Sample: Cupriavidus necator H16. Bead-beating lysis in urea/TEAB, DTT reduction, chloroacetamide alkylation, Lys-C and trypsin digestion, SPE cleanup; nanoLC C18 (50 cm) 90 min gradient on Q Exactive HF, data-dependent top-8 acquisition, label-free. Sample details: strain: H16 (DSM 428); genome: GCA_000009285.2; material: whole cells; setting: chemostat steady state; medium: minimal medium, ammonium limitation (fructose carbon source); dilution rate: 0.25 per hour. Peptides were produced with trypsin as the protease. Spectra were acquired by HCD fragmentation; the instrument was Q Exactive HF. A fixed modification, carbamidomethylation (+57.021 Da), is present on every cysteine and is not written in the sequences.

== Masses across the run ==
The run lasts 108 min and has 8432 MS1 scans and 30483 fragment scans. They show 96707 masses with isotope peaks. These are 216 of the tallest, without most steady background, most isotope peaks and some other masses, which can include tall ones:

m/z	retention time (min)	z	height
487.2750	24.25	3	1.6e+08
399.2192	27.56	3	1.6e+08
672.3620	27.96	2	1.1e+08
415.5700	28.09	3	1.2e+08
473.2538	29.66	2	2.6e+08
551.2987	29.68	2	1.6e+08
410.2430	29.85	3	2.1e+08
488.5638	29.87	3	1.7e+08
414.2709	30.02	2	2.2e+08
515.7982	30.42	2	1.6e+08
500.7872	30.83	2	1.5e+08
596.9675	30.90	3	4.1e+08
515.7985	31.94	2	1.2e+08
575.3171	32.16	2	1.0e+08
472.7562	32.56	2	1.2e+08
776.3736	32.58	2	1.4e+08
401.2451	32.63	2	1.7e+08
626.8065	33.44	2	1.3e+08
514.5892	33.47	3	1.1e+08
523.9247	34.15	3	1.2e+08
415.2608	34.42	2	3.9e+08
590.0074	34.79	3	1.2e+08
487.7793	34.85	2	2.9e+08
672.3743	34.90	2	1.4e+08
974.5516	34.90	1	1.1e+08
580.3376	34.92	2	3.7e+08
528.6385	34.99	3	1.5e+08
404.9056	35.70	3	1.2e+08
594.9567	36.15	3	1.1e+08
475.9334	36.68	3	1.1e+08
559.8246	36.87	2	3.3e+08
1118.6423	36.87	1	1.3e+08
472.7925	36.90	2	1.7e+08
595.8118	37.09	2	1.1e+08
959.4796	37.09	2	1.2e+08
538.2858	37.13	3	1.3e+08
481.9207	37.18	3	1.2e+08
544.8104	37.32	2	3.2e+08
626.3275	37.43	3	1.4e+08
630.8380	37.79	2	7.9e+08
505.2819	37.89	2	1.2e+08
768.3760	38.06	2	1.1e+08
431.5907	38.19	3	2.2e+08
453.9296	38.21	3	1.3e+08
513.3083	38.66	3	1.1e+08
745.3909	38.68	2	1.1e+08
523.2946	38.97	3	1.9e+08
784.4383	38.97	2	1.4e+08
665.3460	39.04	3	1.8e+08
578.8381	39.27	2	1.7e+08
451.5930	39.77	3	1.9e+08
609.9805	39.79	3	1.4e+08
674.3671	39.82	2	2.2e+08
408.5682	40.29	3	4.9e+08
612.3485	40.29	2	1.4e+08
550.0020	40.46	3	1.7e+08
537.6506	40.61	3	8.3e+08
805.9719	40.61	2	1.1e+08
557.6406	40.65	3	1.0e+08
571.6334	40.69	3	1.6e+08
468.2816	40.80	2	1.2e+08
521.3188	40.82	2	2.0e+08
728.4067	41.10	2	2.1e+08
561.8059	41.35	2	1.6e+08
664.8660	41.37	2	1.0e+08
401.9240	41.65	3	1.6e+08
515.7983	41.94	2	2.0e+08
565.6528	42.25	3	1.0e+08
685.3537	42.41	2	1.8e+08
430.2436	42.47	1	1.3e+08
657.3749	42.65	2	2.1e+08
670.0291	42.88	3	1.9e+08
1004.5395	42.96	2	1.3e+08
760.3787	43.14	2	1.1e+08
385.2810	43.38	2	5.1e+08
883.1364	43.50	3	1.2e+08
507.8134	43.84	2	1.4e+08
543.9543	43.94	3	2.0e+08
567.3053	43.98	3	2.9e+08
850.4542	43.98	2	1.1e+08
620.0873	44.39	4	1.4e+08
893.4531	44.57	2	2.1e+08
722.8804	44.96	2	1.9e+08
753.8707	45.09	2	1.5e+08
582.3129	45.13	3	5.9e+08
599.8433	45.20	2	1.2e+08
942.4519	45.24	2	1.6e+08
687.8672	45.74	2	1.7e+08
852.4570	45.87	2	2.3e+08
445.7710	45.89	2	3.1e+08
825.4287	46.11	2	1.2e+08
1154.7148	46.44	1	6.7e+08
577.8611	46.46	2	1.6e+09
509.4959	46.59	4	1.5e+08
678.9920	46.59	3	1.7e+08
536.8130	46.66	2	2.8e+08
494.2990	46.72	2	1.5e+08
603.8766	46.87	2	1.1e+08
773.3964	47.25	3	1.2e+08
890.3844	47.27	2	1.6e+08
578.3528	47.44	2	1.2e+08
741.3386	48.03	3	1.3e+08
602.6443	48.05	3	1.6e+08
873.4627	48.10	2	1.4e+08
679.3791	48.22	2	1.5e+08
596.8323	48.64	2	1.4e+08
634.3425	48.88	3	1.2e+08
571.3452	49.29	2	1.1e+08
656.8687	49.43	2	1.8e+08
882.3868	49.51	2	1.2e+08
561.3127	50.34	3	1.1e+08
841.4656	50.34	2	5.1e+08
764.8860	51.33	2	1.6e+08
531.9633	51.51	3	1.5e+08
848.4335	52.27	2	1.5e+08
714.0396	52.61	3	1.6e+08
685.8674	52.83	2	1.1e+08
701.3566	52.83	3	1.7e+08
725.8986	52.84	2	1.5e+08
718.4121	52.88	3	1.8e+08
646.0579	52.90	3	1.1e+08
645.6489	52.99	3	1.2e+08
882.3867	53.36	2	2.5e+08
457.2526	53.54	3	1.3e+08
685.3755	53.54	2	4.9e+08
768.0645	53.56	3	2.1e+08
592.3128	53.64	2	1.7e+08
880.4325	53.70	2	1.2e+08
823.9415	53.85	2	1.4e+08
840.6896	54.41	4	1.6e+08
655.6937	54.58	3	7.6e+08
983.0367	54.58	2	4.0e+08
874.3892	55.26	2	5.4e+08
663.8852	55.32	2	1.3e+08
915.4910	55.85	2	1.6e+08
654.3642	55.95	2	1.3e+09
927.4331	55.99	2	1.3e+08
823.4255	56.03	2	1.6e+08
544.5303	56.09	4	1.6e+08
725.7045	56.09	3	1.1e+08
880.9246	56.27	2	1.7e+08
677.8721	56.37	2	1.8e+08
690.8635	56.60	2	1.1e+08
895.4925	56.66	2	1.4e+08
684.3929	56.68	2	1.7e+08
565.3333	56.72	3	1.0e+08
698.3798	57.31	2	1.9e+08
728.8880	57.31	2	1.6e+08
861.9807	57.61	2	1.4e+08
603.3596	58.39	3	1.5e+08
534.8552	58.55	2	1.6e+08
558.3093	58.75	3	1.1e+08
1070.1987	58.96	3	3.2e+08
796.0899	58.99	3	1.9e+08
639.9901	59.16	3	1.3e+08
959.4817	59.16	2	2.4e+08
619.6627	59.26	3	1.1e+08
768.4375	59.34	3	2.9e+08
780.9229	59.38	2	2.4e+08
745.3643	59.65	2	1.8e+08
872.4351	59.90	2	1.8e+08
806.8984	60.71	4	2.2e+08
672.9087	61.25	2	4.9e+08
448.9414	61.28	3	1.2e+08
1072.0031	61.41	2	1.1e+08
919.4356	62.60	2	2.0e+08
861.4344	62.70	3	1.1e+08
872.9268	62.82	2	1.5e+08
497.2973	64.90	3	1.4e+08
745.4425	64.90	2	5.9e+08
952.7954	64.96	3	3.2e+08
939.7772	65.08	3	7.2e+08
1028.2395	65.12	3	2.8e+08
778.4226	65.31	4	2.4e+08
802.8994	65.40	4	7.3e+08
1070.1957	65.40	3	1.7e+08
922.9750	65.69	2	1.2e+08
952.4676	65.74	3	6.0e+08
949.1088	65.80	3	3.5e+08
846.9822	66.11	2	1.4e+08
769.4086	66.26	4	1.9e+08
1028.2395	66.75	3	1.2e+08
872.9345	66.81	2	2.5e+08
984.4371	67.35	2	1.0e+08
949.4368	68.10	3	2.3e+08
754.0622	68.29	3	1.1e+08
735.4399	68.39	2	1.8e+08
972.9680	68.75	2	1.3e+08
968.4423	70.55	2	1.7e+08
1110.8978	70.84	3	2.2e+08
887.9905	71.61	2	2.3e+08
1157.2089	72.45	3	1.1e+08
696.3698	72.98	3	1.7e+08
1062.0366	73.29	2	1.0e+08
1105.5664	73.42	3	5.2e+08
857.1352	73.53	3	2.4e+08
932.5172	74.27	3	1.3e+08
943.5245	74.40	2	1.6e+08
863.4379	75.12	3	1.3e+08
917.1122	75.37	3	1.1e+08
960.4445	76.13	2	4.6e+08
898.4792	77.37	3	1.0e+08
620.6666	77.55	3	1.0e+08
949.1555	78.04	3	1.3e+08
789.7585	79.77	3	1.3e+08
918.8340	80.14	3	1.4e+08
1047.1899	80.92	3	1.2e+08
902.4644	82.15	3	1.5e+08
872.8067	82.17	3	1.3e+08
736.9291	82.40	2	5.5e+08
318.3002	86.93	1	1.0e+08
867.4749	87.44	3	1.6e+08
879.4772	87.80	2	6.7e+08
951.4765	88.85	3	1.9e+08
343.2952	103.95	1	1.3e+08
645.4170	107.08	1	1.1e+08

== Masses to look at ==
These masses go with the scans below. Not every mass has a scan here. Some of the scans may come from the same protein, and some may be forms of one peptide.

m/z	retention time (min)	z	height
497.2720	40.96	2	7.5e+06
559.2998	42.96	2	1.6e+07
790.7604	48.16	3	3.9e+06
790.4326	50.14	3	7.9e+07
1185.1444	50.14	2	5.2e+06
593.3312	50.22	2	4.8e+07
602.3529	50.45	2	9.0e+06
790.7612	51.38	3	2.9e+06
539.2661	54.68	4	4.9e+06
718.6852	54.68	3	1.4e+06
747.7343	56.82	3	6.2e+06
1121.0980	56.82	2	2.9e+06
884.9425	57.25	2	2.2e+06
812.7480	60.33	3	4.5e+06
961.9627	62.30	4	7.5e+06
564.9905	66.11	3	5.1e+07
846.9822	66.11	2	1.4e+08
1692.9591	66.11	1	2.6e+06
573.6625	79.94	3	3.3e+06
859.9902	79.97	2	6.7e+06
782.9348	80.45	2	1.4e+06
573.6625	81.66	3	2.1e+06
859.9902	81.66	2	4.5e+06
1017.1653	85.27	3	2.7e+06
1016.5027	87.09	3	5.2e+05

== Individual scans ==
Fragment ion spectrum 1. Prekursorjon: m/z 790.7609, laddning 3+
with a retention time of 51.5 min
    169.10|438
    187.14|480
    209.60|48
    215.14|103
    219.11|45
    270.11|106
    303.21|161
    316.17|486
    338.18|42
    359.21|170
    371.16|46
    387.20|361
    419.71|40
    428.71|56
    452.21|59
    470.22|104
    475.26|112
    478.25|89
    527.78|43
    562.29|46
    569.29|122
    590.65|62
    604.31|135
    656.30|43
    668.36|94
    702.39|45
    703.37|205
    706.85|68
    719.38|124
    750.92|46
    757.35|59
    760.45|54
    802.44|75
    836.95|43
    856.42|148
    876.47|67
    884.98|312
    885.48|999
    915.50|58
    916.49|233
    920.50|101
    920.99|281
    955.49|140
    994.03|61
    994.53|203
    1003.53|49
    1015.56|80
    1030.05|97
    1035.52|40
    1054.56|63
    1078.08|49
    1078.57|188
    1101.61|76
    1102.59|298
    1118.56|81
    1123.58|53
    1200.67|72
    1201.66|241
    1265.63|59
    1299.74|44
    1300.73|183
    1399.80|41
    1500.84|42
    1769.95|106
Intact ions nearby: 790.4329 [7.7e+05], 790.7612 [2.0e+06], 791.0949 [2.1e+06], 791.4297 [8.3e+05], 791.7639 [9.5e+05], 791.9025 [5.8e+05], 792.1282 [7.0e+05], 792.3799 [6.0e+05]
Candidate peptides: {"TIPAFAPGDTVVVSVNVVEGN[+0.9840]RK": 0.98}
Peaks accounted for:
885.48: y17(2+)
316.17: int. PAF
187.14: a2
169.10: int. PA
387.20: int. PAFA
1102.59: y10
920.99: y18(2+)
1201.66: y11
916.49: y8
703.37: y6
994.53: y19(2+)
1078.57: y21(2+)
1300.73: y12
303.21: y2
604.31: y5
719.38: y21(3+)
569.29: int. PGDTVV
475.26: y4
1769.95: y17
270.11: int. PGD
470.22: int. PGDTV
215.14: b2
1030.05: y20(2+)
1015.56: y9
802.44: y7
876.47: y17-H2O(2+)
371.16: int. PGDT
750.92: y14(2+)
219.11: int. AF
836.95: y16(2+)
1500.84: y14
1399.80: y13

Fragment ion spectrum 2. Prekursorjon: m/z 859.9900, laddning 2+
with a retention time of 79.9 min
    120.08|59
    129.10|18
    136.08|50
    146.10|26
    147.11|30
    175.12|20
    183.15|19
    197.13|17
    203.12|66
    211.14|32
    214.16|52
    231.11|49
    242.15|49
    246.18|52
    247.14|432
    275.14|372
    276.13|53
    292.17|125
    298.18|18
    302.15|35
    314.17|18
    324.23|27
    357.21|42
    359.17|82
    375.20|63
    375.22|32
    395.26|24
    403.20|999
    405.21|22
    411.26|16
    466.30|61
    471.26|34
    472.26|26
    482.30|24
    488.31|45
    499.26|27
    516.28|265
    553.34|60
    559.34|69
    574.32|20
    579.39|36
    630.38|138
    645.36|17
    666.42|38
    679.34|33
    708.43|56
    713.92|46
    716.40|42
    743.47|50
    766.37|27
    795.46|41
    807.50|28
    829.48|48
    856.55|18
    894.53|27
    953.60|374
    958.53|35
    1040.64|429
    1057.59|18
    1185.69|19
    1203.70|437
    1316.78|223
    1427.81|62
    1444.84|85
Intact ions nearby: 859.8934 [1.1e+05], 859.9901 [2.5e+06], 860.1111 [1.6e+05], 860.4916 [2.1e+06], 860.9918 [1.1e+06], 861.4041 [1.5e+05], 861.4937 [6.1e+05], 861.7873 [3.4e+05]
Candidate peptides: {"[+26.0157]-TFQLYSPLIAAIEVK": 0.80, "something else": 0.20}
Peaks accounted for:
403.20: b3
1203.70: y11
247.14: a2
1040.64: y10
953.60: y9
275.14: b2
516.28: b4
1316.78: y12
630.38: y6
1444.84: y13
559.34: y5
375.20: a3
1427.81: y13-NH3
466.30: int. PLIAA
120.08: Imm-F
276.13: int. FQ
246.18: y2
214.16: int. QL-CO
136.08: Imm-Y
743.47: y7
242.15: int. QL
713.92: y13-H2O(2+)
488.31: y4
357.21: y3-H2O
579.39: int. PLIAAI
679.34: b5
211.14: int. PL
375.22: y3
147.11: y1
324.23: int. PLI
499.26: b4-NH3
766.37: b6
395.26: int. PLIA
405.21: int. QLY
183.15: int. PL-CO
1185.69: y11-H2O
314.17: int. AIE
129.10: y1-H2O
856.55: y8
298.18: int. SPL
411.26: int. SPLI

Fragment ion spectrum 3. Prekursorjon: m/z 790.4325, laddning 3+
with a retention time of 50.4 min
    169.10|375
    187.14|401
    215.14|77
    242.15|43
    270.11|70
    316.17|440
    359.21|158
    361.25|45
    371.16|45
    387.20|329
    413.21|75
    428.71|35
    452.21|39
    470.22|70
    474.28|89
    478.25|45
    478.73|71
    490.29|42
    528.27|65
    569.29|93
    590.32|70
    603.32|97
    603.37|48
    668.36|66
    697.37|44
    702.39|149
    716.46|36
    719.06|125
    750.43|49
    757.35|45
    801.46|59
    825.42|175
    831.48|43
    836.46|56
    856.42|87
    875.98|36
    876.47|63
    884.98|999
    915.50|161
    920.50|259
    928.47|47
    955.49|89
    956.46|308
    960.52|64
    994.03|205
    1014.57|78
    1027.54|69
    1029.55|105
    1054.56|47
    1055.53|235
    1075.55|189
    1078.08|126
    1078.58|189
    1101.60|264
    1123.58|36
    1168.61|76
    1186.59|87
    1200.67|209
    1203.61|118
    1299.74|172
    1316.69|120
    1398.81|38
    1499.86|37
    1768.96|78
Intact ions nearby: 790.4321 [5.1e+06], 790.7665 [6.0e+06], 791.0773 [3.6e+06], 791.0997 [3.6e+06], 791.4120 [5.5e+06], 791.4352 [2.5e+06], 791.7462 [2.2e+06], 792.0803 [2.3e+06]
Against scan 1, this peptide measures about 0.99 Da lighter. Recurring here: that scan's b2. Shifted by that mass: scan 1's y4 to 474.28, y5 to 603.32, y6 to 702.39, y7 to 801.46, y8 to 915.50.
Candidate peptides: {"TIPAFAPGDTVVVSVNVVEGNRK": 0.99}
Peaks accounted for:
884.98: y17(2+)
316.17: int. PAF
187.14: a2
169.10: int. PA
387.20: int. PAFA
1101.60: y10
920.50: y18(2+)
1200.67: y11
994.03: y19(2+)
1078.58: y21(2+) iso1
1299.74: y12
915.50: y8
702.39: y6
1078.08: y21(2+)
719.06: y21(3+)
1029.55: y20(2+)
603.32: y5
569.29: int. PGDTVV
474.28: y4
1014.57: y9
1768.96: y17
215.14: b2
270.11: int. PGD
470.22: int. PGDTV
876.47: y17-NH3(2+)
801.46: y7
836.46: y16(2+)
750.43: y14(2+)
371.16: int. PGDT
1398.81: y13
1499.86: y14
875.98: y17-H2O(2+)
Probable second peptide in the scan: LGRPSGEGAMVLQDEDILETIK (3+, m/z 791.08): y3 361.25, y4 490.29, y5 603.37, b7 697.37, y6 716.46, b9 825.42, y7 831.48, b10 956.46, y8 960.52, b11 1055.53, y9 1075.55, b12 1168.61, y10 1203.61, y11 1316.69

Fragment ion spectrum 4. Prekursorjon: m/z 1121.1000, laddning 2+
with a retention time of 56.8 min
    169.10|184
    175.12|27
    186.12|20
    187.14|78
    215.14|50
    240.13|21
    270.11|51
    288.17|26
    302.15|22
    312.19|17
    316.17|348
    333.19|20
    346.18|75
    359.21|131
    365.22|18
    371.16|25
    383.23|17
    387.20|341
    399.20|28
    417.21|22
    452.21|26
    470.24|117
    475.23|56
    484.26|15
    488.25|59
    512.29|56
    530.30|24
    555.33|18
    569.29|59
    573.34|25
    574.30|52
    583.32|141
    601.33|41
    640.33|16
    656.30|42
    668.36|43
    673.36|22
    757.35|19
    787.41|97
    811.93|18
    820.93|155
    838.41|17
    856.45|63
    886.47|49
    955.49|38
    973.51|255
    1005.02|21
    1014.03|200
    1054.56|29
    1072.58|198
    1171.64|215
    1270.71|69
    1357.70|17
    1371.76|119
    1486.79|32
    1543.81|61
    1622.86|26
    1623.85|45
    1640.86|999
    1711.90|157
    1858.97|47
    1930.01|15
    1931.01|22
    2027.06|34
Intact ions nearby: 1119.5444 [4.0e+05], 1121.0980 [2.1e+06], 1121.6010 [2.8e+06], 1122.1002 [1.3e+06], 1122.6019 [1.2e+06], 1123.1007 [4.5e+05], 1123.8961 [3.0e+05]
Compared with scan 3, the neutral mass is about 128.09 Da lighter. Shared peaks include that scan's b2. Shifted by that mass: that scan's y4 to 346.18 (y3 here), y5 to 475.23 (y4 here), y6 to 574.30 (y5 here), y7 to 673.36 (y6 here), y8 to 787.41 (y7 here).
Candidate peptides: {"TIPAFAPGDTVVVSVNVVEGNR": 0.99}
Peaks accounted for:
1640.86: y16
316.17: int. PAF
387.20: int. PAFA
973.51: y9
1171.64: y11
1014.03: y20(2+)
1072.58: y10
169.10: int. PA
1711.90: y17
820.93: y16(2+)
583.32: b6-H2O
1371.76: y13
787.41: y7
187.14: a2
346.18: y3
1270.71: y12
856.45: y17(2+)
1543.81: y15
569.29: int. PGDTVV
475.23: y4
512.29: b5-H2O
574.30: y5
270.11: int. PGD
215.14: b2
886.47: y8
1858.97: y18
1623.85: y16-NH3
601.33: b6
955.49: y9-H2O
2027.06: y20
1486.79: y14
1054.56: y10-H2O
175.12: y1
1622.86: y16-H2O
573.34: a6
371.16: int. PGDT
530.30: b5
673.36: y6
1931.01: y19 iso1
1005.02: y20-H2O(2+)
365.22: b4-H2O
811.93: y16-H2O(2+)
312.19: b3
383.23: b4
484.26: int. PAFAP
1930.01: y19

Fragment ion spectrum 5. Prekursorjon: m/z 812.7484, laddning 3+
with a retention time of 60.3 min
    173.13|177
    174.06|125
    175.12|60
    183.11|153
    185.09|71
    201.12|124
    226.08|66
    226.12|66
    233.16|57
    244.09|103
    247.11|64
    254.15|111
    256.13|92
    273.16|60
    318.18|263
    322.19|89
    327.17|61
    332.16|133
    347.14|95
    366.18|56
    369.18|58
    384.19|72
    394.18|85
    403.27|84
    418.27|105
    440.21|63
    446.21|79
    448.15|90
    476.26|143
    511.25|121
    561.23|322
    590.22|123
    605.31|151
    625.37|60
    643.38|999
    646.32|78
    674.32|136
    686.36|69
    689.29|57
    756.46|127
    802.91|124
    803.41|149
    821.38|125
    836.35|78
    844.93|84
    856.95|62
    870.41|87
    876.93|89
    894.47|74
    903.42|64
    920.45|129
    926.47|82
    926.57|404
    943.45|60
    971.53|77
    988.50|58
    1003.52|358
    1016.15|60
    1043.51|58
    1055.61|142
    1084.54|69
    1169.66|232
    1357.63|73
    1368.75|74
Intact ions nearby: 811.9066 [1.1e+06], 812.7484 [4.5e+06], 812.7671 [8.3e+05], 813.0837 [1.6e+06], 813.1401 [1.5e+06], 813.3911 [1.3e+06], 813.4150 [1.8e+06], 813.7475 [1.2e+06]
Candidate peptides: unknown

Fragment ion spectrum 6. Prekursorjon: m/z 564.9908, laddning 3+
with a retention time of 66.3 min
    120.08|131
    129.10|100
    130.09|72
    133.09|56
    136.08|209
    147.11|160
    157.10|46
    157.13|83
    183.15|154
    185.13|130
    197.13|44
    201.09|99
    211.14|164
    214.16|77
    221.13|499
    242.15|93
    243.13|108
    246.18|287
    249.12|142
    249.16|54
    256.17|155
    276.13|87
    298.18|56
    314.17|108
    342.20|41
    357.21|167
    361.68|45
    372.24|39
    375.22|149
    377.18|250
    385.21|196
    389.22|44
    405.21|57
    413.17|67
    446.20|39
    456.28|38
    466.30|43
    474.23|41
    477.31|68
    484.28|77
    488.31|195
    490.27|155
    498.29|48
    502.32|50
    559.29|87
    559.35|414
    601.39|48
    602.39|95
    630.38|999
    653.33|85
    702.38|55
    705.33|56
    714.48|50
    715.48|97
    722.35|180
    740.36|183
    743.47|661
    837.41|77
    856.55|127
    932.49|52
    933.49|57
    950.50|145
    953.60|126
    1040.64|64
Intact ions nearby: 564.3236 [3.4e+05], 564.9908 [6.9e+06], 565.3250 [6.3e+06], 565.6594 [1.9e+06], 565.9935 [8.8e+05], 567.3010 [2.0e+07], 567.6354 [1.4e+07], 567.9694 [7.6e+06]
Candidate peptides: {"TFQLYSPLIAAIEVK": 0.99}
Peaks accounted for:
630.38: y6
743.47: y7
221.13: a2
559.35: y5
246.18: y2
377.18: b3
136.08: Imm-Y
385.21: int. AAIE
488.31: y4
740.36: b6
722.35: b6-H2O
357.21: y3-H2O
211.14: int. PL
147.11: y1
256.17: int. IAA
490.27: b4
183.15: int. PL-CO
375.22: y3
950.50: b8
249.12: b2
120.08: Imm-F
185.13: int. IA
856.55: y8
953.60: y9
243.13: int. IE
314.17: int. AIE
129.10: y1-H2O
242.15: int. QL
276.13: int. FQ
653.33: b5
157.13: int. IA-CO
214.16: int. QL-CO
837.41: b7
130.09: y1-NH3
477.31: y9(2+)
1040.64: y10
405.21: int. QLY
933.49: b8-H2O iso1
298.18: int. SPL
932.49: b8-H2O
389.22: int. FQL
466.30: int. PLIAA
342.20: int. IEV
372.24: y7(2+)

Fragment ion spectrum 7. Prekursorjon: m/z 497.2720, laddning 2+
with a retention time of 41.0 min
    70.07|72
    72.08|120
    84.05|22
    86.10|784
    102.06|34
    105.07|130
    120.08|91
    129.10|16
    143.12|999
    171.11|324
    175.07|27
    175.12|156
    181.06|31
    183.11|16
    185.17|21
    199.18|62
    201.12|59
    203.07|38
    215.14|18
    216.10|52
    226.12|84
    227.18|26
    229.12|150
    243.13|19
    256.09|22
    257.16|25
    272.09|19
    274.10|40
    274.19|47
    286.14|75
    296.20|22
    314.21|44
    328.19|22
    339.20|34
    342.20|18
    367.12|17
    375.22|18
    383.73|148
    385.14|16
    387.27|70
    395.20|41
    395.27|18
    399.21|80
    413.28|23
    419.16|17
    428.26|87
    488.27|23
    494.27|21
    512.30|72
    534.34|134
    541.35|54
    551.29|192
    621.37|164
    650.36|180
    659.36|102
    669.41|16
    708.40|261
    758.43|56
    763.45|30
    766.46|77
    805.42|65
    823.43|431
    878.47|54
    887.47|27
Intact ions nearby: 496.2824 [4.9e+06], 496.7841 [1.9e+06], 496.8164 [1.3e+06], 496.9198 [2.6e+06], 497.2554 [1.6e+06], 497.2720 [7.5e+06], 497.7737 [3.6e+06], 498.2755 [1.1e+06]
Candidate peptides: {"GLN[+0.9840]SSFIVR": 0.99}
Peaks accounted for:
143.12: a2
86.10: Imm-L/I
823.43: y7
171.11: b2
708.40: y6
621.37: y5
175.12: y1
229.12: int. LN[+0.9840]
534.34: y4
72.08: Imm-V
120.08: Imm-F
286.14: b3
387.27: y3
805.42: y7-H2O
201.12: int. LN[+0.9840]-CO
274.19: y2
203.07: int. N[+0.9840]S
175.07: int. SS
257.16: y2-NH3
488.27: precursor-H2O(2+)

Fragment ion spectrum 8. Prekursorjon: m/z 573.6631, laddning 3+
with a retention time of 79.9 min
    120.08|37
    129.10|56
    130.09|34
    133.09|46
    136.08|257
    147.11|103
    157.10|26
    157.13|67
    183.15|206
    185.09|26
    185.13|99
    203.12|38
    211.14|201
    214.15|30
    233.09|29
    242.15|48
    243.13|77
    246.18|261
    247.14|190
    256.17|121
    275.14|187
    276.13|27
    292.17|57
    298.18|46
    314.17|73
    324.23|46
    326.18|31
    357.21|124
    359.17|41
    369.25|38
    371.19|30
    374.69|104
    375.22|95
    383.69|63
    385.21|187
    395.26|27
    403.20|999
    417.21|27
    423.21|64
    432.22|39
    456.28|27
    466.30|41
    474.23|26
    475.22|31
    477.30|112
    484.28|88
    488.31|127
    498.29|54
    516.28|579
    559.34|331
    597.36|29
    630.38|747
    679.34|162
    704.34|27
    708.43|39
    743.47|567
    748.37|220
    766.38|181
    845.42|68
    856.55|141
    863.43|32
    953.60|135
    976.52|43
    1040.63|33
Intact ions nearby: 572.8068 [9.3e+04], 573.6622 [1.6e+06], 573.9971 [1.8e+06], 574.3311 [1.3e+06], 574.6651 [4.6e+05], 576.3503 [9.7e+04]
Compared with scan 6, this peptide measures about 26.02 Da heavier. Shared peaks include scan 6's y4, y5, y6, y7, y8, y9, y9(2+) and y10. Moved by the same mass: scan 6's b2 to 275.14, b3 to 403.20, b4 to 516.28, b5 to 679.34, b6 to 766.38.
Candidate peptides: {"[+26.0157]-TFQLYSPLIAAIEVK": 0.90}
Peaks accounted for:
403.20: b3
630.38: y6
516.28: b4
743.47: y7
559.34: y5
246.18: y2
136.08: Imm-Y
748.37: b6-H2O
183.15: int. PL-CO
211.14: int. PL
247.14: a2
385.21: int. AAIE
275.14: b2
766.38: b6
679.34: b5
856.55: y8
953.60: y9
488.31: y4
357.21: y3-H2O
256.17: int. IAA
477.30: y9(2+)
147.11: y1
185.13: int. IA
375.22: y3
243.13: int. IE
314.17: int. AIE
845.42: b7-H2O
157.13: int. IA-CO
129.10: y1-H2O
242.15: int. QL
298.18: int. SPL
324.23: int. PLI
976.52: b8
466.30: int. PLIAA
369.25: int. LIAA
120.08: Imm-F
130.09: y1-NH3
1040.63: y10
863.43: b7
214.15: int. QL-CO
395.26: int. PLIA
276.13: int. FQ
157.10: int. SP-CO
185.09: int. SP

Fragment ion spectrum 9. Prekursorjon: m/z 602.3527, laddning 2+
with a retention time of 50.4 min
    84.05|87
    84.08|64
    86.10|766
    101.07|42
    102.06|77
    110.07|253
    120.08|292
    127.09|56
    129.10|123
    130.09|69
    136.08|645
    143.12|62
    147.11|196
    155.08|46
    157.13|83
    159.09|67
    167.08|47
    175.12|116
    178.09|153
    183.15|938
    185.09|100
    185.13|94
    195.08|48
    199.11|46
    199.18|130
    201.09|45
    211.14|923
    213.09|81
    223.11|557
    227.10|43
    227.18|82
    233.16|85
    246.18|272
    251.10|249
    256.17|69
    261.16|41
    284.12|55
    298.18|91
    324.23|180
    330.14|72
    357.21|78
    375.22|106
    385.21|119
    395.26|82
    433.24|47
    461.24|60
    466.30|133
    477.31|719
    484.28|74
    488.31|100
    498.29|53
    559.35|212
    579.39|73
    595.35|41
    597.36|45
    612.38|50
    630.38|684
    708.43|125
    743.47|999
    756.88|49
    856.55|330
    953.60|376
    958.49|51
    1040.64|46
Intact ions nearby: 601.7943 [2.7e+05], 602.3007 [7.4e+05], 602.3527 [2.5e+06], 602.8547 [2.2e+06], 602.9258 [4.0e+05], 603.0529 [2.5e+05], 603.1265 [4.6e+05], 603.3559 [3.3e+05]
Compared with scan 6, this peptide measures about 489.26 Da lighter. The peaks in common include that scan's y4, y5, y6, y7, y8, y9, y9(2+) and y10. Shifted by that mass: that scan's b6 to 251.10 (b2 here), b8 to 461.24 (b4 here).
Candidate peptides: {"YSPLIAAIEVK": 0.99}
Peaks accounted for:
743.47: y7
183.15: int. PL-CO
211.14: int. PL
86.10: Imm-L/I
477.31: y9(2+)
630.38: y6
136.08: Imm-Y
223.11: a2
953.60: y9
856.55: y8
246.18: y2
251.10: b2
559.35: y5
147.11: y1
324.23: int. PLI
466.30: int. PLIAA
199.18: int. LI-CO
129.10: y1-H2O
385.21: int. AAIE
375.22: y3
488.31: y4
185.09: int. SP
185.13: int. IA
298.18: int. SPL
84.05: Imm-E-H2O
157.13: int. IA-CO
395.26: int. PLIA
227.18: int. LI
357.21: y3-H2O
102.06: Imm-E
579.39: int. PLIAAI
330.14: b3-H2O
256.17: int. IAA
130.09: y1-NH3
84.08: Imm-K-NH3
461.24: b4
433.24: a4
167.08: int. SP-H2O
1040.64: y10

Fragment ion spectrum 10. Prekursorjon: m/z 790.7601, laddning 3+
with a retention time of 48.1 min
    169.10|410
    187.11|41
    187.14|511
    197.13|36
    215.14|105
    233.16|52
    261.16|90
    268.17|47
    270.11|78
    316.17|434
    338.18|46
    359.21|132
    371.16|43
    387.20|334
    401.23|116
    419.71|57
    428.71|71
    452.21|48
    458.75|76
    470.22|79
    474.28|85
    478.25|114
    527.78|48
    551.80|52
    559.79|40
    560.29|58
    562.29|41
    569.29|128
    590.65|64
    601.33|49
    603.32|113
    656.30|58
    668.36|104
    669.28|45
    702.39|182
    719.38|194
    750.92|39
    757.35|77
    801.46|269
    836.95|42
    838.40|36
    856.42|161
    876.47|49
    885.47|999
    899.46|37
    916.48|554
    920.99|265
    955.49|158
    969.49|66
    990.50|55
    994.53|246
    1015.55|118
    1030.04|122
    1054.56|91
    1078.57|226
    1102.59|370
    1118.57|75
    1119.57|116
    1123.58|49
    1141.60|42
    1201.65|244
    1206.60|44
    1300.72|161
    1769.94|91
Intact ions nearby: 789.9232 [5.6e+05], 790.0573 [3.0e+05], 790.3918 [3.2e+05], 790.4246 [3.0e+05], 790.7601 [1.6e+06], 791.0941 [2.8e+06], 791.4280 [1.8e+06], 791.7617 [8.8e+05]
Same precursor as scan 1, but 3 min earlier. A modification may sit on another residue here, which would move the fragments between the two sites. Recurring here: that scan's y16(2+), y17, y17(2+), y18(2+), y19(2+), y20(2+), y21(2+) and y21(3+).
Candidate peptides: {"TIPAFAPGDTVVVSVN[+0.9840]VVEGNRK": 0.99}
Peaks accounted for:
885.47: y17(2+)
916.48: y8
187.14: a2
316.17: int. PAF
169.10: int. PA
1102.59: y10
387.20: int. PAFA
801.46: y7
920.99: y18(2+)
994.53: y19(2+)
1201.65: y11
1078.57: y21(2+)
719.38: y21(3+)
702.39: y6
1300.72: y12
569.29: int. PGDTVV
1030.04: y20(2+)
1015.55: y9
401.23: y7(2+)
603.32: y5
215.14: b2
1769.94: y17
474.28: y4
470.22: int. PGDTV
270.11: int. PGD
458.75: y8(2+)
551.80: y10(2+)
876.47: y17-H2O(2+)
601.33: b6
371.16: int. PGDT
836.95: y16(2+)
187.11: int. VS
750.92: y14(2+)
899.46: y8-NH3
197.13: b2-H2O

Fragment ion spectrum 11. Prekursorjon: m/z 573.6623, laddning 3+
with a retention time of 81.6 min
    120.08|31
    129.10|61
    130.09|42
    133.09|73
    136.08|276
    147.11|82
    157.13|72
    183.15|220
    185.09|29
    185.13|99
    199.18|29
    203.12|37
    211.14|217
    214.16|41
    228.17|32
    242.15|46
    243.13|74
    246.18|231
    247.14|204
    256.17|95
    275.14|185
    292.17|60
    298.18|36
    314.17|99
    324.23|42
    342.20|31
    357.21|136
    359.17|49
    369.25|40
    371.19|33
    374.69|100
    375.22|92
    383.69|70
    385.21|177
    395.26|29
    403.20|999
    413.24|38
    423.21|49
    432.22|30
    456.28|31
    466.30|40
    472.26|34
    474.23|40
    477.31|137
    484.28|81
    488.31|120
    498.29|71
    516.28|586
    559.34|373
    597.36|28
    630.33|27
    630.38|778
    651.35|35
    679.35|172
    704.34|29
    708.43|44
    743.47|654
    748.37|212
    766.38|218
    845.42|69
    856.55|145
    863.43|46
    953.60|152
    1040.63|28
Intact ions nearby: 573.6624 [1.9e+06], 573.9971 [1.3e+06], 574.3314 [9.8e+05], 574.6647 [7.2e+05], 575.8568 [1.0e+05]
Same precursor as scan 8, but 2 min later. The peaks in common include scan 8's y3, y5, y6, y7, y8, y9, y9(2+) and y10.
Candidate peptides: {"[+26.0157]-TFQLYSPLIAAIEVK": 0.90}
Peaks accounted for:
403.20: b3
630.38: y6
743.47: y7
516.28: b4
559.34: y5
136.08: Imm-Y
246.18: y2
183.15: int. PL-CO
766.38: b6
211.14: int. PL
748.37: b6-H2O
247.14: a2
275.14: b2
385.21: int. AAIE
679.35: b5
953.60: y9
856.55: y8
477.31: y9(2+)
357.21: y3-H2O
314.17: int. AIE
185.13: int. IA
256.17: int. IAA
375.22: y3
147.11: y1
243.13: int. IE
157.13: int. IA-CO
845.42: b7-H2O
129.10: y1-H2O
863.43: b7
242.15: int. QL
130.09: y1-NH3
324.23: int. PLI
214.16: int. QL-CO
466.30: int. PLIAA
369.25: int. LIAA
413.24: int. AIEV
298.18: int. SPL
651.35: a5
228.17: y2-H2O
120.08: Imm-F
342.20: int. IEV
395.26: int. PLIA
185.09: int. SP
1040.63: y10

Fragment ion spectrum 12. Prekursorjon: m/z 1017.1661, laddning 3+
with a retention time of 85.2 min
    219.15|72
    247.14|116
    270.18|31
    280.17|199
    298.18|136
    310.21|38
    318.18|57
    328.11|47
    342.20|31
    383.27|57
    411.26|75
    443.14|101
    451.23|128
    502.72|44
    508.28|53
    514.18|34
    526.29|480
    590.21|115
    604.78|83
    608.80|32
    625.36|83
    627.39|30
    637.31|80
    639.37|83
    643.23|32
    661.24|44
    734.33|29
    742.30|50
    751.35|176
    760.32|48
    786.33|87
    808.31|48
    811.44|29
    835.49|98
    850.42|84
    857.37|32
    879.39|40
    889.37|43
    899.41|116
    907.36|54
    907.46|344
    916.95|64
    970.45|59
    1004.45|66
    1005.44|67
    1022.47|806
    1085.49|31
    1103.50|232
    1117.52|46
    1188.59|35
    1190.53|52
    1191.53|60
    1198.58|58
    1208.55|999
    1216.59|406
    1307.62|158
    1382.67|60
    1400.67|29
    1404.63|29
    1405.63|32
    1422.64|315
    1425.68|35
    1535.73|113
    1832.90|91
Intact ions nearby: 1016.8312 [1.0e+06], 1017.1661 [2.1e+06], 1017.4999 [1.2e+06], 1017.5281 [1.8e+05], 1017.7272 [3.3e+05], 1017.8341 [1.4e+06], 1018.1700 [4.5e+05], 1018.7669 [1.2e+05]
Candidate peptides: {"VFAPDDDFPVLPSLIDVWN[+0.9840]GVNWFER via the M+1 peak": 0.90}
Peaks accounted for:
1208.55: y9
1022.47: y8
526.29: int. PSLID
1216.59: b11
1422.64: y11
1103.50: b10
280.17: int. LPS-H2O
751.35: y5
1307.62: y10
298.18: int. LPS
451.23: y3
247.14: b2
590.21: int. PDDDF
1535.73: y12
443.14: int. PDDD
1832.90: y15
850.42: y6
625.36: int. PSLIDV
604.78: y9(2+)
637.31: y4
411.26: int. LPSL
219.15: a2
1005.44: y8-NH3
916.95: y15(2+)
1382.67: b13-H2O
1191.53: y9-NH3
1198.58: b11-H2O
318.18: b3
1190.53: y9-H2O
742.30: b7-H2O
760.32: b7
328.11: int. PDD
889.37: b8-H2O
310.21: int. PVL
1188.59: a11
1405.63: y11-NH3
342.20: int. LID
1085.49: b10-H2O
1404.63: y11-H2O
1400.67: b13
734.33: y5-NH3

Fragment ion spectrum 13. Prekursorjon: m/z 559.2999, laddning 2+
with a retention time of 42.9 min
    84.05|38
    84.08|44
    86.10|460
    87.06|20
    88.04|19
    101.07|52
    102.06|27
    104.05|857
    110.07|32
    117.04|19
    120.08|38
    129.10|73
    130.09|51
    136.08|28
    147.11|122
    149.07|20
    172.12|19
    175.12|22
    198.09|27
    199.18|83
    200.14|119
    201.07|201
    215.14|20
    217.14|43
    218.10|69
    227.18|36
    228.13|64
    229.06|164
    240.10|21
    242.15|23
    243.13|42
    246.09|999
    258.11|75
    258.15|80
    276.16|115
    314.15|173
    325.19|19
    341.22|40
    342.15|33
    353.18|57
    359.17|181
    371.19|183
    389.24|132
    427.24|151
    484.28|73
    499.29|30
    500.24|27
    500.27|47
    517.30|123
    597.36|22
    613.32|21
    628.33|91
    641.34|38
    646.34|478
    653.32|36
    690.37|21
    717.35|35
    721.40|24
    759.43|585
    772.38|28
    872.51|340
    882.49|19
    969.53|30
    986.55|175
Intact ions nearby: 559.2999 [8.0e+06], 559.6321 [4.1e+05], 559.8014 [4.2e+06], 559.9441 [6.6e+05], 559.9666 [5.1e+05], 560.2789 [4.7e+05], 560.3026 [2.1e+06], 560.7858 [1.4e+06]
Candidate peptides: {"MNIIEQIEK": 0.99}
Peaks accounted for:
246.09: b2
104.05: Imm-M
759.43: y6
646.34: y5
86.10: Imm-L/I
872.51: y7
371.19: int. IEQ
359.17: b3
986.55: y8
229.06: b2-NH3
389.24: y3
517.30: y4
147.11: y1
200.14: int. NI-CO
276.16: y2
628.33: y5-H2O
199.18: int. II-CO
258.15: y2-H2O
258.11: int. EQ
129.10: y1-H2O
484.28: int. IIEQ
218.10: a2
228.13: int. NI
353.18: int. IEQ-H2O
101.07: Imm-Q
130.09: y1-NH3
500.27: y4-NH3
84.08: Imm-K-NH3
243.13: int. IE
341.22: int. NII
84.05: Imm-E-H2O
227.18: int. II
342.15: b3-NH3
969.53: y8-NH3
499.29: y4-H2O
102.06: Imm-E
500.24: int. EQIE
242.15: int. QI
240.10: int. EQ-H2O
87.06: Imm-N
215.14: int. IE-CO

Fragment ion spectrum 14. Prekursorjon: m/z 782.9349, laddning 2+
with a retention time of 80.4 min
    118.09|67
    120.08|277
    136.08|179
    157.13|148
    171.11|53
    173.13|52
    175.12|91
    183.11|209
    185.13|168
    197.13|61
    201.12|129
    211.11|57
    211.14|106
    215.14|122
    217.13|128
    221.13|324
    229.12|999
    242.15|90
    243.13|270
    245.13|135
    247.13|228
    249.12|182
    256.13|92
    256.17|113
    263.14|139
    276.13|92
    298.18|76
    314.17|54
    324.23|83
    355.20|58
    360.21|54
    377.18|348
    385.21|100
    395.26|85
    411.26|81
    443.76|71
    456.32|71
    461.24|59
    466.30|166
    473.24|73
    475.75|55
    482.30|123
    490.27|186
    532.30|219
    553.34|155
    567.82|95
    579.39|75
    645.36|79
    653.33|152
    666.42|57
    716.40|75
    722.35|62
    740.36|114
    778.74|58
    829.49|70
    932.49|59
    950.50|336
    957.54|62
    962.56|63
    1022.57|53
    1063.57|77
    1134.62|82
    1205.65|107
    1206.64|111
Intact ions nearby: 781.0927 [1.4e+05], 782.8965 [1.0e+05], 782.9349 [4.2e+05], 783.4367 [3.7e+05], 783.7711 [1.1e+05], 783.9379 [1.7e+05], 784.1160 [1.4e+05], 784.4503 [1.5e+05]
Against scan 6, the neutral mass is about 128.10 Da lighter. Shared peaks include that scan's b2, b3, b4, b5, b6 and b8. Moved by the same mass: scan 6's y2 to 118.09 (y1 here), y3 to 247.13 (y2 here), y4 to 360.21 (y3 here).
Candidate peptides: {"TFQLYSPLIAAIEV": 0.99}
Peaks accounted for:
229.12: y2-H2O
377.18: b3
950.50: b8
221.13: a2
120.08: Imm-F
243.13: int. IE
247.13: y2
490.27: b4
249.12: b2
136.08: Imm-Y
185.13: int. IA
466.30: int. PLIAA
653.33: b5
157.13: int. IA-CO
215.14: int. IE-CO
740.36: b6
256.17: int. IAA
1205.65: b11
211.14: int. PL
385.21: int. AAIE
276.13: int. FQ
242.15: int. QL
395.26: int. PLIA
324.23: int. PLI
1134.62: b10
411.26: int. SPLI
1063.57: b9
298.18: int. SPL
579.39: int. PLIAAI
473.24: b4-NH3
118.09: y1
722.35: b6-H2O
461.24: int. LYSP
932.49: b8-H2O
314.17: int. AIE
360.21: y3

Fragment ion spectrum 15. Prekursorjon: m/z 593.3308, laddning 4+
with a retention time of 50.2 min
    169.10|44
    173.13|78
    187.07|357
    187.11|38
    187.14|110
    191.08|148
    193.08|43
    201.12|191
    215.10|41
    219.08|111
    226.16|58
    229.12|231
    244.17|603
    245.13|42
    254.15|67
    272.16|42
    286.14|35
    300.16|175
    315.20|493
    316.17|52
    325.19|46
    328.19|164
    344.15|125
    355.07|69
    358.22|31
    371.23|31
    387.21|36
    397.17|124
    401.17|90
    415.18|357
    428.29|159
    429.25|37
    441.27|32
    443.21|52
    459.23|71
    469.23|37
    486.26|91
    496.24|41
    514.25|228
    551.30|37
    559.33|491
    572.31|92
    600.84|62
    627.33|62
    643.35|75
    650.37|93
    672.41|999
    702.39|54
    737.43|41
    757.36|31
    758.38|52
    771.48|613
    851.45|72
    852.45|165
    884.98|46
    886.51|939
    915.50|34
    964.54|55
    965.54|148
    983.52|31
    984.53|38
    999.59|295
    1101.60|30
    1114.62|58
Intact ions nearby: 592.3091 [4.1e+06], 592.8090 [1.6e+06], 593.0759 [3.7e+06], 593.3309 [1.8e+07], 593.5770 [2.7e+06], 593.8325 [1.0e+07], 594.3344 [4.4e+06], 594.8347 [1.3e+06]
Candidate peptides: {"TIPAFAPGDTVVVSVNVVEGNRK via the M+1 peak": 0.50, "something else": 0.50}
Peaks accounted for:
187.14: a2
650.37: y12(2+)
600.84: y11(2+)
702.39: y6
884.98: y17(2+)
551.30: y10(2+)
915.50: y8
1101.60: y10

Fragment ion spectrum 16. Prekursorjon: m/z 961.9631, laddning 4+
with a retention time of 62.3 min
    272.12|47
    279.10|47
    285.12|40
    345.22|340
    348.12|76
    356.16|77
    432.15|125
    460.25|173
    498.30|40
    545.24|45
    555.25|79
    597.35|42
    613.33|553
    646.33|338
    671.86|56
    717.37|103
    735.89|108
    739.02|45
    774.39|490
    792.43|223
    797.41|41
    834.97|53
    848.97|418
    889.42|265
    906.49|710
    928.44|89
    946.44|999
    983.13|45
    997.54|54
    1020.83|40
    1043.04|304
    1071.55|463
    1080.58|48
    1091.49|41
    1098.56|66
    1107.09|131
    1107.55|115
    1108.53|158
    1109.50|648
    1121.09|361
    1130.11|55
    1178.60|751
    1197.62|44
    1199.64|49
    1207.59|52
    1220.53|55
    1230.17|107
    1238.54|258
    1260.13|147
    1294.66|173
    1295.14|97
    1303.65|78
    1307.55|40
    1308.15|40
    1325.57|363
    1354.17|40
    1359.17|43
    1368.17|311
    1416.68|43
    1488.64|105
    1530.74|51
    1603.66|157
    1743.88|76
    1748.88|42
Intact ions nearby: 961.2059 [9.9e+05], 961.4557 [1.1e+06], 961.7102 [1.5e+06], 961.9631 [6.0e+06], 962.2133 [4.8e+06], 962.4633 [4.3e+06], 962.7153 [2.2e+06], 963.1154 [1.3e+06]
Candidate peptides: {"ILRDDPSLRFEQLIDLCGVDYSEYGDGAWDGLR via the M+1 peak": 0.99}
Peaks accounted for:
946.44: y9
1178.60: b20(2+)
906.49: b15(2+)
1109.50: y10
613.33: b5
774.39: y7
1071.55: b18(2+)
848.97: b14(2+)
1325.57: y12
1121.09: b19(2+)
345.22: y3
646.33: y5
1368.17: b23(2+)
1043.04: b17(2+)
889.42: y8
1238.54: y11
792.43: b13(2+)
460.25: y4
1603.66: y14
1260.13: b21(2+)
432.15: int. CGVD
735.89: b12(2+)
1488.64: y13
717.37: y6
1295.14: b22-NH3(2+)
555.25: y10(2+)
1303.65: b22(2+)
671.86: b11(2+)
1220.53: y11-H2O
272.12: int. GVD
279.10: int. DY
1359.17: b23-H2O(2+)
1091.49: y10-H2O
498.30: b4

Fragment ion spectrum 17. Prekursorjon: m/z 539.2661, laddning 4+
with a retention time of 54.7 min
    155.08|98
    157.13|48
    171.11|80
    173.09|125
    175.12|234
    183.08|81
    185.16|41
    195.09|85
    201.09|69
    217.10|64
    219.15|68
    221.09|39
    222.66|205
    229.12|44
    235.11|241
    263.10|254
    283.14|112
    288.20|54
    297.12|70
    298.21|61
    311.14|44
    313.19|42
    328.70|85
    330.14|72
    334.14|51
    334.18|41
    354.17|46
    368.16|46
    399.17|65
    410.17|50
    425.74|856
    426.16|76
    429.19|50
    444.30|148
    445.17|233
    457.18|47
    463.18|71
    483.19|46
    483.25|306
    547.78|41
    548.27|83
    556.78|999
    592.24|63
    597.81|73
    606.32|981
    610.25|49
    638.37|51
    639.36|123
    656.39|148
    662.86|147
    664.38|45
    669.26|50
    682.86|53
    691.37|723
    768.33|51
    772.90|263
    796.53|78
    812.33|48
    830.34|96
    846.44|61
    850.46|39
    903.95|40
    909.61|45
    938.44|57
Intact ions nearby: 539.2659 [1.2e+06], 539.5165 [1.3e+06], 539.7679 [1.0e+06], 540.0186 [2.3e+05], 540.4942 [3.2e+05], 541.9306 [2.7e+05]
Candidate peptides: {"EAFDFYGIVFDGHPDLRR": 0.99}
Peaks accounted for:
556.78: y9(2+)
606.32: y10(2+)
425.74: y7(2+)
691.37: y12(2+)
483.25: y8(2+)
772.90: y13(2+)
263.10: int. FD
235.11: int. FD-CO
175.12: y1
445.17: b4-H2O
222.66: y3(2+)
444.30: y3
656.39: y5
662.86: y11(2+)
173.09: a2
639.36: y5-NH3
283.14: int. FY-CO
830.34: b7
328.70: y5(2+)
195.09: int. GH
548.27: y9-NH3(2+)
183.08: b2-H2O
171.11: int. GI
426.16: int. DFY
597.81: y10-NH3(2+)
330.14: b3-H2O
463.18: b4
201.09: b2
592.24: b5-H2O
846.44: y14(2+)
682.86: y12-NH3(2+)
334.14: int. AFD
638.37: y5-H2O
410.17: int. FDF
610.25: b5
812.33: b7-H2O
457.18: int. FDGH
483.19: int. DFYG
368.16: int. FYG
229.12: int. DL
311.14: int. FY
334.18: int. YGI
547.78: y9-H2O(2+)
903.95: y15(2+)
850.46: y7
221.09: int. YG

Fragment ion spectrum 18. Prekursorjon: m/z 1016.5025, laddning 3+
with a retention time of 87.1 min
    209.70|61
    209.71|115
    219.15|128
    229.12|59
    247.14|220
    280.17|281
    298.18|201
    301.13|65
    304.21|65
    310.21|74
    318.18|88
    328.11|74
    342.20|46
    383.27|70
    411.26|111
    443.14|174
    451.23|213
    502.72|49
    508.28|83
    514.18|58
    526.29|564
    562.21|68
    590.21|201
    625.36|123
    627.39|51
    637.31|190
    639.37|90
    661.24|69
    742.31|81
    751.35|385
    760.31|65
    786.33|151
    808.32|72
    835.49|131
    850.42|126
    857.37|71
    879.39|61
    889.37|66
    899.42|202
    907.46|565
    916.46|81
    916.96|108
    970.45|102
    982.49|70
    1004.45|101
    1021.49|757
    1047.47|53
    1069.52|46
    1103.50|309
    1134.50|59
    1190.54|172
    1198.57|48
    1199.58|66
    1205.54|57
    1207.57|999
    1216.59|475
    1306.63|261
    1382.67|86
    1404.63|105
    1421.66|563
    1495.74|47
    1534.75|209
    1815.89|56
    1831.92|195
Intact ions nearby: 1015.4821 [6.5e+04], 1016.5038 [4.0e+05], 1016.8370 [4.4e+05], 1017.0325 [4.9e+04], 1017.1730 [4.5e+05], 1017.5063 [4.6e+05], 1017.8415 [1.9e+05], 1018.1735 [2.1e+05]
Candidate peptides: {"VFAPDDDFPVLPSLIDVWNGVNWFER": 0.99}
Peaks accounted for:
1207.57: y9
1021.49: y8
526.29: int. PSLID
1421.66: y11
1216.59: b11
751.35: y5
1103.50: b10
280.17: int. LPS-H2O
1306.63: y10
247.14: b2
451.23: y3
1534.75: y12
298.18: int. LPS
590.21: int. PDDDF
1831.92: y15
637.31: y4
443.14: int. PDDD
1190.54: y9-NH3
219.15: a2
850.42: y6
625.36: int. PSLIDV
411.26: int. LPSL
916.96: y15(2+) iso1
1404.63: y11-NH3
318.18: b3
1382.67: b13-H2O
916.46: y15(2+)
742.31: b7-H2O
328.11: int. PDD
310.21: int. PVL
1199.58: b11-H2O iso1
889.37: b8-H2O
301.13: int. WN
760.31: b7
229.12: int. ID
1198.57: b11-H2O
1495.74: b14-H2O
342.20: int. LID

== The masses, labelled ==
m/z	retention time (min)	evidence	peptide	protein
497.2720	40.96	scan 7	GLN[+0.9840]SSFIVR	rplS
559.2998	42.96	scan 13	MNIIEQIEK	rplS
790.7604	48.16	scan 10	TIPAFAPGDTVVVSVN[+0.9840]VVEGNRK	rplS
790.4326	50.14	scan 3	TIPAFAPGDTVVVSVNVVEGNRK	rplS
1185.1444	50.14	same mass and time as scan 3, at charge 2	TIPAFAPGDTVVVSVNVVEGNRK	rplS
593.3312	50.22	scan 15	TIPAFAPGDTVVVSVNVVEGNRK via the M+1 peak (only a guess)	rplS, if the peptide is right
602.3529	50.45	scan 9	YSPLIAAIEVK	rplS
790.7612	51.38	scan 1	TIPAFAPGDTVVVSVNVVEGN[+0.9840]RK	rplS
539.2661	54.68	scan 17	EAFDFYGIVFDGHPDLRR	nuoC
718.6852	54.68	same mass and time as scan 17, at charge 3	EAFDFYGIVFDGHPDLRR	nuoC
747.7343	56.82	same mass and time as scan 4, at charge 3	TIPAFAPGDTVVVSVNVVEGNR	rplS
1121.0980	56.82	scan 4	TIPAFAPGDTVVVSVNVVEGNR	rplS
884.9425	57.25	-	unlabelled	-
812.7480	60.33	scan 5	unlabelled	-
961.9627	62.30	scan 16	ILRDDPSLRFEQLIDLCGVDYSEYGDGAWDGLR via the M+1 peak	nuoC
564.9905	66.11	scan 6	TFQLYSPLIAAIEVK	rplS
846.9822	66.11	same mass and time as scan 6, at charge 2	TFQLYSPLIAAIEVK	rplS
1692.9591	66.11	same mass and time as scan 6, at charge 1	TFQLYSPLIAAIEVK	rplS
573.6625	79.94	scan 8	[+26.0157]-TFQLYSPLIAAIEVK	rplS
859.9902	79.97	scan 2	[+26.0157]-TFQLYSPLIAAIEVK (uncertain)	rplS, if the peptide is right
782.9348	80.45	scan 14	TFQLYSPLIAAIEV	rplS
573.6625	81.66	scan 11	[+26.0157]-TFQLYSPLIAAIEVK	rplS
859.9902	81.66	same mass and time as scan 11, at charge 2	[+26.0157]-TFQLYSPLIAAIEVK	rplS
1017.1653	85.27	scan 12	VFAPDDDFPVLPSLIDVWN[+0.9840]GVNWFER via the M+1 peak	nuoC
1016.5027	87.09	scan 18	VFAPDDDFPVLPSLIDVWNGVNWFER	nuoC

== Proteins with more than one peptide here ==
- Scans 1, 3, 4, 6, 7, 8, 9, 10, 11, 13 and 14: 7 peptides of Large ribosomal subunit protein bL19 (rplS, Q0KD78). These scans cover residues 1-9, 20-42, 58-66 and 77-91 of its 130 residues. Scans 2 and 15 may belong here too.
- Scans 12, 16, 17 and 18: 3 peptides of NADH-quinone oxidoreductase subunit C (nuoC, Q0KCS8). These scans cover residues 44-76 and 96-139 of its 198 residues.